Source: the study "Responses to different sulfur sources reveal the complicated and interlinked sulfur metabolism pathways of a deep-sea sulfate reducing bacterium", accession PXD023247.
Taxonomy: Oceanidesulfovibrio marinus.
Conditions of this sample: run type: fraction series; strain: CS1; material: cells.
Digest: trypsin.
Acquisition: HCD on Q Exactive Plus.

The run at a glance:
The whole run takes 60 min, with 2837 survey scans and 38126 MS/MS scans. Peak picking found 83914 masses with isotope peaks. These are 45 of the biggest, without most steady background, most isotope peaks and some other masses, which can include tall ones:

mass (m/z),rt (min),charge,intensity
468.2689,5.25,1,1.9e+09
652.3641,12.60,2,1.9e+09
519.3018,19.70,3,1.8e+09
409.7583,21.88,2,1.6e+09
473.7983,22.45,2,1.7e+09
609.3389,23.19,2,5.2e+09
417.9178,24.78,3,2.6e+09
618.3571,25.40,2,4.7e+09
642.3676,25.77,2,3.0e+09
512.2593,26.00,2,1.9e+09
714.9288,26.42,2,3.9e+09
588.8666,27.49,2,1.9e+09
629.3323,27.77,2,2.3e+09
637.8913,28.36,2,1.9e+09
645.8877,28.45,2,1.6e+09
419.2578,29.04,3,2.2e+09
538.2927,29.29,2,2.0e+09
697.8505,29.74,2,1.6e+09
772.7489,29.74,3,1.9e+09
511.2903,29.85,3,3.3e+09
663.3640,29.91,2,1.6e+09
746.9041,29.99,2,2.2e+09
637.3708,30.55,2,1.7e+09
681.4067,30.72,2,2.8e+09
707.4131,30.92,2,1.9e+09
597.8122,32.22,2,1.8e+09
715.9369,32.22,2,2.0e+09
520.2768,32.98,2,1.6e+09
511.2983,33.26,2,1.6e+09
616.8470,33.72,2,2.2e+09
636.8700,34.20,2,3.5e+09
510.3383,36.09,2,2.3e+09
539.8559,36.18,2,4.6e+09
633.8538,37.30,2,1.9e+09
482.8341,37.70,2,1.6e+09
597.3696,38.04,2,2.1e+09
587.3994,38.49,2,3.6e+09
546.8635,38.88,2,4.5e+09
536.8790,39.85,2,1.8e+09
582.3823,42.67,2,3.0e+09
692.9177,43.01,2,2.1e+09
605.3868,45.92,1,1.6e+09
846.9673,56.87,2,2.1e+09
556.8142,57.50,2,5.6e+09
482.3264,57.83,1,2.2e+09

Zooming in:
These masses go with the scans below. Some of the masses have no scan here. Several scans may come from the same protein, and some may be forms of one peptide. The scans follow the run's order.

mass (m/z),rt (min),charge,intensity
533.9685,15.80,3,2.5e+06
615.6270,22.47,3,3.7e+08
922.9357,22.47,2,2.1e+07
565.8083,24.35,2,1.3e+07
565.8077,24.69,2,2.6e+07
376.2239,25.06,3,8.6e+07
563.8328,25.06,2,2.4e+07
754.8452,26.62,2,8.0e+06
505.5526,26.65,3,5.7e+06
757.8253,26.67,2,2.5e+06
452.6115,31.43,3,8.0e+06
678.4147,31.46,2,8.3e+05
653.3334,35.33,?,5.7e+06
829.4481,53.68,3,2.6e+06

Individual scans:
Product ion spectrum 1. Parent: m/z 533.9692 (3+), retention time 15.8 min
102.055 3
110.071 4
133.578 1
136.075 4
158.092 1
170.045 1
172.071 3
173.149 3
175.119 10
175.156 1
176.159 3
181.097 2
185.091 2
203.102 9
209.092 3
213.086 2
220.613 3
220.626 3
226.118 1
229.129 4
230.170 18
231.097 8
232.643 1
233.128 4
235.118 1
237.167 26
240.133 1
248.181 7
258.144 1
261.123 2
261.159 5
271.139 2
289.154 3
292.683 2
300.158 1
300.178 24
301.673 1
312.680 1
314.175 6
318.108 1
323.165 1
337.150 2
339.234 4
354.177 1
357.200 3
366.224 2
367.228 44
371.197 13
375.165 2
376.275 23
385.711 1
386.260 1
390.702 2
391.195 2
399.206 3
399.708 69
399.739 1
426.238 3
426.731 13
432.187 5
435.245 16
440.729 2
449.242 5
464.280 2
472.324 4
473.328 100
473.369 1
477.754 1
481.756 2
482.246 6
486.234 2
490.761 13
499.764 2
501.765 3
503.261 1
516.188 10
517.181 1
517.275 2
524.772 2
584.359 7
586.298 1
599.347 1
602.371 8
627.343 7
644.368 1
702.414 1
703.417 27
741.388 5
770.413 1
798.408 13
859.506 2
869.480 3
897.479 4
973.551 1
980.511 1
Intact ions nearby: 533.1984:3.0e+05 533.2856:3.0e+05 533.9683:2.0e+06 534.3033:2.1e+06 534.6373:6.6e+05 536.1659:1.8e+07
Annotated peaks: y(1) +K[TMT6plex] at 376.28, y(2) +P at 473.33, y(2)(2+) at 237.17, y(3) +E at 602.37, y(4) +T at 703.42, y(6) +GV at 859.51, y(7) +N at 973.55, b(1) +[TMT6plex]-H at 367.23, b(2) +P at 464.28, b(2)(2+) at 232.64, b(3) +Y at 627.34, b(3)(2+) at 314.18, b(4) +N at 741.39, b(4)(2+) at 371.20, b(5) +G at 798.41, b(5)(2+) at 399.71, b(6) +V at 897.48, b(6)(2+) at 449.24, b(7)(2+) +T at 499.76, y(3)-18 at 584.36, y(3)-18(2+) at 292.68, b(5)-18(2+) at 390.70, b(5)-17(2+) at 391.20, b(6)-17(2+) at 440.73, b(7)-18 at 980.51, b(7)-18(2+) at 490.76, a(1) at 339.23, a(3) at 599.35, a(5) at 770.41, a(6) at 869.48, int. NG at 172.07, int. TE-28 at 203.10, int. TE-18 at 213.09, int. TE at 231.10, int. PY-28 at 233.13, int. GVT-18 at 240.13, int. GVT at 258.14, int. PY at 261.12, int. NGV at 271.14, int. PYN at 375.17, int. PYNG at 432.19, immonium E at 102.06, immonium H at 110.07, immonium Y at 136.08, intact tag at 230.17
Matches:
1. [TMT6plex]-HPYNGVTEPK[TMT6plex]: 0.99
From: Periplasmic [NiFe] hydrogenase large subunit (DQK91_07035, A0A6P1ZIP9)

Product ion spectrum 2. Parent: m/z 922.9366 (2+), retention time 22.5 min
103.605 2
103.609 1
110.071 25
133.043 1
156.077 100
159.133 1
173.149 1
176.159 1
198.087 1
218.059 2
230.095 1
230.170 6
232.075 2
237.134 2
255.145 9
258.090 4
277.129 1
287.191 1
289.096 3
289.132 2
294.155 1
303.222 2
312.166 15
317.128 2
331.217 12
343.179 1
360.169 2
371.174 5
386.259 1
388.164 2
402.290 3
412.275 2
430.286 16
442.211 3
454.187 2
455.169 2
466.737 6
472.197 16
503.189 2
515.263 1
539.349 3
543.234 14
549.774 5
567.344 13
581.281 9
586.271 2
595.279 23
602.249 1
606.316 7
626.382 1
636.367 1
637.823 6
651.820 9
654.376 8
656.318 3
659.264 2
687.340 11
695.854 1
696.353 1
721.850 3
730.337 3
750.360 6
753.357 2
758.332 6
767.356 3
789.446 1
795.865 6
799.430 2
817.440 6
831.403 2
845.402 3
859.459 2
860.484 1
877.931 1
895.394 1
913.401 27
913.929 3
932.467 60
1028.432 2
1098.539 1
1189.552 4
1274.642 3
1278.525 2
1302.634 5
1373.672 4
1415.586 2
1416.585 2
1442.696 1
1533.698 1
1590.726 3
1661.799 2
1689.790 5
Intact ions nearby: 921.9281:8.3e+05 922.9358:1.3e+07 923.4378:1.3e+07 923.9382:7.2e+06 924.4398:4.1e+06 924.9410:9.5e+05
Annotated peaks: y(1) +H at 156.08, y(2) +V at 255.15, y(3) +G at 312.17, y(4) +C[Carbamidomethyl] at 472.20, y(5) +A at 543.23, y(6) +I at 656.32, y(8) +PC[Carbamidomethyl] at 913.40, y(9) +D at 1028.43, y(11) +SY at 1278.53, y(12) +H at 1415.59, b(1) +[TMT6plex]-T at 331.22, b(2) +V at 430.29, b(3) +H at 567.34, b(4) +S at 654.38, b(5) +Y at 817.44, b(6) +D at 932.47, b(7)(2+) +P at 515.26, b(8) +C[Carbamidomethyl] at 1189.55, b(8)(2+) at 595.28, b(9) +I at 1302.63, b(9)(2+) at 651.82, b(10) +A at 1373.67, b(10)(2+) at 687.34, b(11) +C[Carbamidomethyl] at 1533.70, b(11)(2+) at 767.36, b(12) +G at 1590.73, b(12)(2+) at 795.87, b(13) +V at 1689.79, b(13)(2+) at 845.40, y(2)-18 at 237.13, y(3)-18 at 294.16, y(4)-18 at 454.19, b(2)-18 at 412.28, b(4)-18 at 636.37, b(5)-18 at 799.43, b(8)-18(2+) at 586.27, a(1) at 303.22, a(2) at 402.29, a(3) at 539.35, a(4) at 626.38, a(5) at 789.45, a(9) at 1274.64, a(13) at 1661.80, precursor-18(2+) at 913.93, int. C[Carbamidomethyl]G at 218.06, int. PC[Carbamidomethyl]-28 at 230.10, int. AC[Carbamidomethyl] at 232.08, int. PC[Carbamidomethyl] at 258.09, int. AC[Carbamidomethyl]G at 289.10, int. C[Carbamidomethyl]GV at 317.13, int. PC[Carbamidomethyl]I at 371.17, int. HSY at 388.16, int. PC[Carbamidomethyl]IA at 442.21, int. HSYD at 503.19, int. PC[Carbamidomethyl]IAC[Carbamidomethyl]G at 659.26, immonium H at 110.07, immonium C(cam) at 133.04, intact tag at 230.17, y(12)+i at 1416.59
Matches:
1. [TMT6plex]-TVHSYDPC[Carbamidomethyl]IAC[Carbamidomethyl]GVH: 0.99
From: Periplasmic [NiFe] hydrogenase large subunit (DQK91_07035, A0A6P1ZIP9)

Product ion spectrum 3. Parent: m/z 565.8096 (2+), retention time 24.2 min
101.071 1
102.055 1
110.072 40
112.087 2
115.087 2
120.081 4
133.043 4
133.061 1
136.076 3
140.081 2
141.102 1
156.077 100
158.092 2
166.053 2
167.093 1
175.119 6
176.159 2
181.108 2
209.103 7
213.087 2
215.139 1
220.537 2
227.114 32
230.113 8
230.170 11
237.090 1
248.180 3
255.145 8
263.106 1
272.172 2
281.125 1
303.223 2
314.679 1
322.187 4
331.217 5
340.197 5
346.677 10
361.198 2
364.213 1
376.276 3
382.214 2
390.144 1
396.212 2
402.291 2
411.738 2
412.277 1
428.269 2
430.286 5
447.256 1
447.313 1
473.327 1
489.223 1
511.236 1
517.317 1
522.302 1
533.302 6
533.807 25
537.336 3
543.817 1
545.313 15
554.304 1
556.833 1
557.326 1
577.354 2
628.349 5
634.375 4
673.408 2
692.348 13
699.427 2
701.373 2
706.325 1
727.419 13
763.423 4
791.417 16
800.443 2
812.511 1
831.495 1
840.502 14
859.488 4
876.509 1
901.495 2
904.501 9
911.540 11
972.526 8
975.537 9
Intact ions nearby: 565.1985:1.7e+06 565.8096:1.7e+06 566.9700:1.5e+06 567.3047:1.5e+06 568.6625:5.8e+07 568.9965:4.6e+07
Annotated peaks: y(1) +H at 156.08, y(2) +A at 227.11, y(3) +L at 340.20, b(1) +[TMT6plex]-T at 331.22, b(2) +V at 430.29, b(3) +D at 545.31, b(4) +M[Oxidation] at 692.35, b(5) +V at 791.42, b(6) +L at 904.50, b(7) +A at 975.54, y(2)-18 at 209.10, y(3)-18 at 322.19, y(5)-64 at 522.30, b(2)-18 at 412.28, b(4)-64 at 628.35, b(5)-64 at 727.42, b(6)-64 at 840.50, b(7)-64 at 911.54, a(1) at 303.22, a(2) at 402.29, a(3) at 517.32, a(5) at 763.42, a(6) at 876.51, precursor-64(2+) at 533.81, immonium H at 110.07, intact tag at 230.17
Matches:
1. [TMT6plex]-TVDM[Oxidation]VLAH: 0.99
From: Periplasmic [NiFe] hydrogenase large subunit (DQK91_07035, A0A6P1ZIP9)

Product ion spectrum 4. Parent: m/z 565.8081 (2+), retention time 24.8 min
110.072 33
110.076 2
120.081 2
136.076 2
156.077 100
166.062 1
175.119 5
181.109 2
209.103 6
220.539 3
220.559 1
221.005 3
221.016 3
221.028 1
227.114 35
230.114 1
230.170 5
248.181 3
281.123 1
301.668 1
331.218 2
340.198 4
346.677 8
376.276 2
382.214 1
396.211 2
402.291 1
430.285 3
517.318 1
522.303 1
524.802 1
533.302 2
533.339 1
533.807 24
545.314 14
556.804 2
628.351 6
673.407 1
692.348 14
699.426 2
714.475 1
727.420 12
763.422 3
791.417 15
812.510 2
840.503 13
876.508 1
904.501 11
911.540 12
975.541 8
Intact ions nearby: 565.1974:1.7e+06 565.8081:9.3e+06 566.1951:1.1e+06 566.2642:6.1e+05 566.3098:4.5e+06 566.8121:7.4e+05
Same precursor as scan 3. Recurring here: scan 3's b(3), b(4), b(5), b(6), b(7), y(1), y(2) and y(3).
Annotated peaks: y(1) +H at 156.08, y(2) +A at 227.11, y(3) +L at 340.20, b(1) +[TMT6plex]-T at 331.22, b(2) +V at 430.29, b(3) +D at 545.31, b(4) +M[Oxidation] at 692.35, b(5) +V at 791.42, b(6) +L at 904.50, b(7) +A at 975.54, y(2)-18 at 209.10, y(5)-64 at 522.30, b(4)-64 at 628.35, b(5)-64 at 727.42, b(6)-64 at 840.50, b(7)-64 at 911.54, a(2) at 402.29, a(3) at 517.32, a(5) at 763.42, a(6) at 876.51, precursor-64(2+) at 533.81, precursor-18(2+) at 556.80, immonium H at 110.07, intact tag at 230.17
Matches:
1. [TMT6plex]-TVDM[Oxidation]VLAH: 0.99
From: Periplasmic [NiFe] hydrogenase large subunit (DQK91_07035, A0A6P1ZIP9)

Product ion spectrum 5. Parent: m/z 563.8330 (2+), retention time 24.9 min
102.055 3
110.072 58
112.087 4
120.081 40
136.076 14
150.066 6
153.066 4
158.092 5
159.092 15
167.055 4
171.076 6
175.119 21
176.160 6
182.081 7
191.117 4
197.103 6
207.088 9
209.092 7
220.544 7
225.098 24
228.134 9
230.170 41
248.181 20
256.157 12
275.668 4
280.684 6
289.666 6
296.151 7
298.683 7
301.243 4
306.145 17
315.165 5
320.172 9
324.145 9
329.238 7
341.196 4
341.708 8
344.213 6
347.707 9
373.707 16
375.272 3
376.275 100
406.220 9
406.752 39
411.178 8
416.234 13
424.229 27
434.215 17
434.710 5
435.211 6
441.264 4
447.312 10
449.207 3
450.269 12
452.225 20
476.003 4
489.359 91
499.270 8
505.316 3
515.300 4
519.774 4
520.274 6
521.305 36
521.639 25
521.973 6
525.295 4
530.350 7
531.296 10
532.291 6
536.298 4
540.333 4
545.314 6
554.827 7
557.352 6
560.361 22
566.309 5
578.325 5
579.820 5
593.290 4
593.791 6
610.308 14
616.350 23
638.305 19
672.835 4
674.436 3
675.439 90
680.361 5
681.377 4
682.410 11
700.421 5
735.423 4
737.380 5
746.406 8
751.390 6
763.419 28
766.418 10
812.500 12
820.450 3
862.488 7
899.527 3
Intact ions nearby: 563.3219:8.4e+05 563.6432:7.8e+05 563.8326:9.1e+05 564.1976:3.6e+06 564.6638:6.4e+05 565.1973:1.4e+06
Annotated peaks: y(1) +K[TMT6plex] at 376.28, y(2) +I at 489.36, y(3) +W at 675.44, y(4) +H at 812.50, y(4)(2+) at 406.75, y(5) +S at 899.53, y(5)(2+) at 450.27, b(3) +GGL at 228.13, b(4) +S at 315.17, b(5) +H at 452.23, b(6) +W at 638.31, b(7) +I at 751.39, y(5)-18(2+) at 441.26, b(5)-18 at 434.22, a(5) at 424.23, a(6) at 610.31, precursor-18(2+) at 554.83, int. SHW at 411.18, immonium H at 110.07, immonium W at 159.09, intact tag at 230.17
Matches:
1. GGLSHWIK[TMT6plex]: 0.95
From: Periplasmic [NiFe] hydrogenase large subunit (DQK91_07035, A0A6P1ZIP9)

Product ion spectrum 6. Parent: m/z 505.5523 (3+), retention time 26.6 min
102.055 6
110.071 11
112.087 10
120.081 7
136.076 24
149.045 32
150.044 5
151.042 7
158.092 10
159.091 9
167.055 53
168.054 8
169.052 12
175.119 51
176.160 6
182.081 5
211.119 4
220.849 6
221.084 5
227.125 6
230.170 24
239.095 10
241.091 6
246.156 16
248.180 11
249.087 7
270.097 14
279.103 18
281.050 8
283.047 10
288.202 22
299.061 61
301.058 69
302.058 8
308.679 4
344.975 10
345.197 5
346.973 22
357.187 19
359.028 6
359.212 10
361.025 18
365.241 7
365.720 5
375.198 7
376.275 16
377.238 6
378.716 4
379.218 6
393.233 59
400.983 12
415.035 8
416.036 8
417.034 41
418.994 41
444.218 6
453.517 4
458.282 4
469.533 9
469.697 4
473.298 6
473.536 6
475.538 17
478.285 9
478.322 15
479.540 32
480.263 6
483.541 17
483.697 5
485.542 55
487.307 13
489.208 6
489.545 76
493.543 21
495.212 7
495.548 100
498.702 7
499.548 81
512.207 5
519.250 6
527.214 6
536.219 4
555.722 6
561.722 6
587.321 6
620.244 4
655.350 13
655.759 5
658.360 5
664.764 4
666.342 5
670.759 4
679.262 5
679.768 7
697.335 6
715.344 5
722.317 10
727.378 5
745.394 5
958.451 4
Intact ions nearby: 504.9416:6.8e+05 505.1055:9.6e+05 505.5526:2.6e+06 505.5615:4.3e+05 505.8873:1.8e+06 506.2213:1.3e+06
Annotated peaks: y(1) +R at 175.12, y(2) +A at 246.16, y(3) +E at 375.20, y(5) +GS at 519.25, b(1) +[TMT6plex]-Y at 393.23, b(2) +S at 480.26, b(3) +W at 666.34, y(1)-17 at 158.09, y(3)-18 at 357.19, y(4)-18 at 444.22, a(1) at 365.24, precursor-18(3+) at 499.55, immonium E at 102.06, immonium R-17 at 112.09, immonium Y at 136.08, immonium W at 159.09, intact tag at 230.17
Matches:
1. [TMT6plex]-YSWYEGSEAR with a calcium ion in place of two protons (+37.947 Da); the site is not settled: 0.90
From: Periplasmic [NiFe] hydrogenase large subunit (DQK91_07035, A0A6P1ZIP9)

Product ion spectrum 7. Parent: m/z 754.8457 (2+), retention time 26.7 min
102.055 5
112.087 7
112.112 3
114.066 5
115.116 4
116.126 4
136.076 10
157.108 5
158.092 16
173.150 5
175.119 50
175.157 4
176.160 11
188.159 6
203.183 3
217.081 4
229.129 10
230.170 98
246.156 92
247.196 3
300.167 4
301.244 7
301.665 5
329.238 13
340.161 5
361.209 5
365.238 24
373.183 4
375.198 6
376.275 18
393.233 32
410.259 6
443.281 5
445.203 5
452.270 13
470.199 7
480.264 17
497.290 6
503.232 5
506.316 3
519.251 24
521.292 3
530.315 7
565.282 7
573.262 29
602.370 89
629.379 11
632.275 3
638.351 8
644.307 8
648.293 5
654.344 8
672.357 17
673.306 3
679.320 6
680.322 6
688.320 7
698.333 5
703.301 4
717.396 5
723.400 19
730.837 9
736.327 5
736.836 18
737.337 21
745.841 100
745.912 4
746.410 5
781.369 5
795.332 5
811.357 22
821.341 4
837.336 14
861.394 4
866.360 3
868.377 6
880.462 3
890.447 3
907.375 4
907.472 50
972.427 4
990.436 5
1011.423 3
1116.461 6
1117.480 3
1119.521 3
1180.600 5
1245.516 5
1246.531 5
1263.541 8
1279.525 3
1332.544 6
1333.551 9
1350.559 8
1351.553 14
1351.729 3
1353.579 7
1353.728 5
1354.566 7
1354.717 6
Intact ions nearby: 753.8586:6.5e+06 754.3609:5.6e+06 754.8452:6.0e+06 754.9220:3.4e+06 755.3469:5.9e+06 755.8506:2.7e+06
Relative to scan 6, the neutral mass is about 5.96 Da lighter. Recurring here: scan 6's b(1), b(2), y(1), y(2), y(3) and y(5).
Annotated peaks: y(1) +R at 175.12, y(2) +A at 246.16, y(3) +E at 375.20, y(5) +GS at 519.25, y(6) +E at 648.29, y(7) +Y at 811.36, y(9) +SW[Dioxidation] at 1116.46, b(1) +[TMT6plex]-Y at 393.23, b(2) +S at 480.26, b(3) +W[Dioxidation] at 698.33, b(4) +Y at 861.39, b(5) +E at 990.44, b(8) +GSE at 1263.54, y(1)-18 at 157.11, y(1)-17 at 158.09, y(2)-17 at 229.13, y(4)-17 at 445.20, y(8)-18 at 1011.42, b(3)-18 at 680.32, b(5)-18 at 972.43, b(8)-18 at 1245.52, a(1) at 365.24, a(2) at 452.27, precursor-18(2+) at 745.84, immonium E at 102.06, immonium R-17 at 112.09, immonium Y at 136.08, intact tag at 230.17
Matches:
1. [TMT6plex]-YSW[Dioxidation]YEGSEAR: 0.90
From: Periplasmic [NiFe] hydrogenase large subunit (DQK91_07035, A0A6P1ZIP9)

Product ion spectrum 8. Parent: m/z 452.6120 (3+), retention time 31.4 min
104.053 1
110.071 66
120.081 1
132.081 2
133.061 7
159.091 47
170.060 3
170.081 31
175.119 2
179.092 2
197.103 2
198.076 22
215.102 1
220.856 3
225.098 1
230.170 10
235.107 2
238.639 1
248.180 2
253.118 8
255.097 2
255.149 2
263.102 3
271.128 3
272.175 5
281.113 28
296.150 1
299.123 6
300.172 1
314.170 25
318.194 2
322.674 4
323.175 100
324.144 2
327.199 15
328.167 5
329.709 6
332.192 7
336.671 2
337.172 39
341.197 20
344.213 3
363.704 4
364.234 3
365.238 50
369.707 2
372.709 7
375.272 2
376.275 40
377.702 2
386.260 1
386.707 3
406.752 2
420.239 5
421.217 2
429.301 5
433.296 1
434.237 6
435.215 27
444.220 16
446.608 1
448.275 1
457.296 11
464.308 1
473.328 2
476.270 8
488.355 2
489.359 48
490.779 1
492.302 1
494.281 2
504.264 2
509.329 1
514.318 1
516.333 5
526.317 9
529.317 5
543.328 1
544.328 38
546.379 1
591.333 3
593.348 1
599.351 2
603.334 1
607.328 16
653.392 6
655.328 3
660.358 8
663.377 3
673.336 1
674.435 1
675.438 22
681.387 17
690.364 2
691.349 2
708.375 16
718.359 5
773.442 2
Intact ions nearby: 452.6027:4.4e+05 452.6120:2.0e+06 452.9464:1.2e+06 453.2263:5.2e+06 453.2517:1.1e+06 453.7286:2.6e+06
Against scan 5, the neutral mass is about 229.16 Da heavier. Shared peaks include that scan's y(1), y(2), y(3) and y(4)(2+). Shifted by that mass: scan 5's b(3) to 457.30, b(4) to 544.33, b(5) to 681.39.
Annotated peaks: y(1) +K[TMT6plex] at 376.28, y(2) +I at 489.36, y(3) +W at 675.44, y(4)(2+) +H at 406.75, b(2) +[TMT6plex]-GG at 344.21, b(3) +L at 457.30, b(4) +S at 544.33, b(5) +H at 681.39, b(5)(2+) at 341.20, b(6)(2+) +W at 434.24, b(7)(2+) +I at 490.78, y(3)-17(2+) at 329.71, b(4)-18 at 526.32, b(5)-18 at 663.38, b(5)-18(2+) at 332.19, a(3) at 429.30, a(4) at 516.33, a(5) at 653.39, precursor-18(3+) at 446.61, immonium H at 110.07, immonium W at 159.09, intact tag at 230.17
Matches:
1. [TMT6plex]-GGLSHWIK[TMT6plex]: 0.99
From: Periplasmic [NiFe] hydrogenase large subunit (DQK91_07035, A0A6P1ZIP9)

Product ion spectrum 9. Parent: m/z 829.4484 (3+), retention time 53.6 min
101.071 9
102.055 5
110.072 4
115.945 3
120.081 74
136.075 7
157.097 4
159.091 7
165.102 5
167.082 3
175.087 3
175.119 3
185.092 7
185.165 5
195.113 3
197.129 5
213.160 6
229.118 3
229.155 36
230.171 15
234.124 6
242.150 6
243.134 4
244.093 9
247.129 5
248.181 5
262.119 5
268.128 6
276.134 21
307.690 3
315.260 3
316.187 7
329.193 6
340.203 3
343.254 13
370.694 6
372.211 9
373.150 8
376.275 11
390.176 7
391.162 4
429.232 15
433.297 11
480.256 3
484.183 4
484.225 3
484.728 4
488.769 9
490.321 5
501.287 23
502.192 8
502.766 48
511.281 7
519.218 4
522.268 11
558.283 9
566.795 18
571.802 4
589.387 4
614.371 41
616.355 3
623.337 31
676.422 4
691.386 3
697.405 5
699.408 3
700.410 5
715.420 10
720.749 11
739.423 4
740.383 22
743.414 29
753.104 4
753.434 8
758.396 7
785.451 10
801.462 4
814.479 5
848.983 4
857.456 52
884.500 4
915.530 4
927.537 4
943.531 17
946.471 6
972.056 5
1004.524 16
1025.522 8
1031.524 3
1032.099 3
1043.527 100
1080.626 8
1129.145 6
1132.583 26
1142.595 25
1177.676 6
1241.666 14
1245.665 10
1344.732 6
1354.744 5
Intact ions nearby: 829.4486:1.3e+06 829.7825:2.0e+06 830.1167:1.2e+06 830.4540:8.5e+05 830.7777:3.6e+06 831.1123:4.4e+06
Annotated peaks: y(1) +R at 175.12, y(3) +GP at 329.19, y(3)(2+) at 165.10, y(6) +W[Oxidation]NL at 758.40, y(8) +ST at 946.47, y(9) +P at 1043.53, y(9)(2+) at 522.27, y(10) +V at 1142.60, y(10)(2+) at 571.80, y(11) +V at 1241.67, y(12) +L at 1354.74, b(3) +[TMT6plex]-DGV at 501.29, b(4) +I at 614.37, b(5) +E at 743.41, b(6) +N at 857.46, b(7) +F at 1004.52, b(8) +Q at 1132.58, b(9) +L at 1245.67, b(10) +V at 1344.73, y(9)-18 at 1025.52, a(5) at 715.42, int. GV at 157.10, int. PS-18 at 167.08, int. PS at 185.09, int. VI-28 at 185.17, int. VP at 197.13, int. VI at 213.16, int. NF-28 at 234.12, int. QL at 242.15, int. IE at 243.13, int. EN at 244.09, int. NF at 262.12, int. FQ at 276.13, int. ENF-18 at 373.15, int. NFQ at 390.18, int. ENF at 391.16, int. ENFQ at 519.22, immonium Q at 101.07, immonium E at 102.06, immonium F at 120.08, immonium W at 159.09, intact tag at 230.17
Matches:
1. [TMT6plex]-DGVIENFQLVVPSTW[Oxidation]NLGPR: 0.70
From: Periplasmic [NiFe] hydrogenase large subunit (DQK91_07035, A0A6P1ZIP9), if the peptide is right

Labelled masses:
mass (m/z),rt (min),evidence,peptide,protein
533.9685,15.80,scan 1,[TMT6plex]-HPYNGVTEPK[TMT6plex],Periplasmic [NiFe] hydrogenase large subunit (A0A6P1ZIP9)
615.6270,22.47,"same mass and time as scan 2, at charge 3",[TMT6plex]-TVHSYDPC[Carbamidomethyl]IAC[Carbamidomethyl]GVH,Periplasmic [NiFe] hydrogenase large subunit (A0A6P1ZIP9)
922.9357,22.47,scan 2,[TMT6plex]-TVHSYDPC[Carbamidomethyl]IAC[Carbamidomethyl]GVH,Periplasmic [NiFe] hydrogenase large subunit (A0A6P1ZIP9)
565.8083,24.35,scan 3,[TMT6plex]-TVDM[Oxidation]VLAH,Periplasmic [NiFe] hydrogenase large subunit (A0A6P1ZIP9)
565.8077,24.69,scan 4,[TMT6plex]-TVDM[Oxidation]VLAH,Periplasmic [NiFe] hydrogenase large subunit (A0A6P1ZIP9)
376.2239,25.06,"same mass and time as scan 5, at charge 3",GGLSHWIK[TMT6plex],Periplasmic [NiFe] hydrogenase large subunit (A0A6P1ZIP9)
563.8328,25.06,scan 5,GGLSHWIK[TMT6plex],Periplasmic [NiFe] hydrogenase large subunit (A0A6P1ZIP9)
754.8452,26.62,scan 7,[TMT6plex]-YSW[Dioxidation]YEGSEAR,Periplasmic [NiFe] hydrogenase large subunit (A0A6P1ZIP9)
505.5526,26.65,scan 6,"[TMT6plex]-YSWYEGSEAR plus a calcium ion in place of two protons (+37.947 Da), site not determined",Periplasmic [NiFe] hydrogenase large subunit (A0A6P1ZIP9)
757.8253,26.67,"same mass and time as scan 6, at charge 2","[TMT6plex]-YSWYEGSEAR and a calcium ion in place of two protons (+37.947 Da), position not fixed by the fragments",Periplasmic [NiFe] hydrogenase large subunit (A0A6P1ZIP9)
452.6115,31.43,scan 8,[TMT6plex]-GGLSHWIK[TMT6plex],Periplasmic [NiFe] hydrogenase large subunit (A0A6P1ZIP9)
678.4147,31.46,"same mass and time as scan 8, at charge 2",[TMT6plex]-GGLSHWIK[TMT6plex],Periplasmic [NiFe] hydrogenase large subunit (A0A6P1ZIP9)
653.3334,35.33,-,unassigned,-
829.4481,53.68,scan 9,[TMT6plex]-DGVIENFQLVVPSTW[Oxidation]NLGPR (uncertain),"Periplasmic [NiFe] hydrogenase large subunit (A0A6P1ZIP9), if the peptide is right"

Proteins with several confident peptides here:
- Scans 1, 2, 3, 4, 5, 6, 7 and 8: 5 peptides of Periplasmic [NiFe] hydrogenase large subunit (DQK91_07035, A0A6P1ZIP9). These scans cover residues 328-347, 392-399, 467-474 and 526-539 of its 554 residues. Scan 9 may belong here too.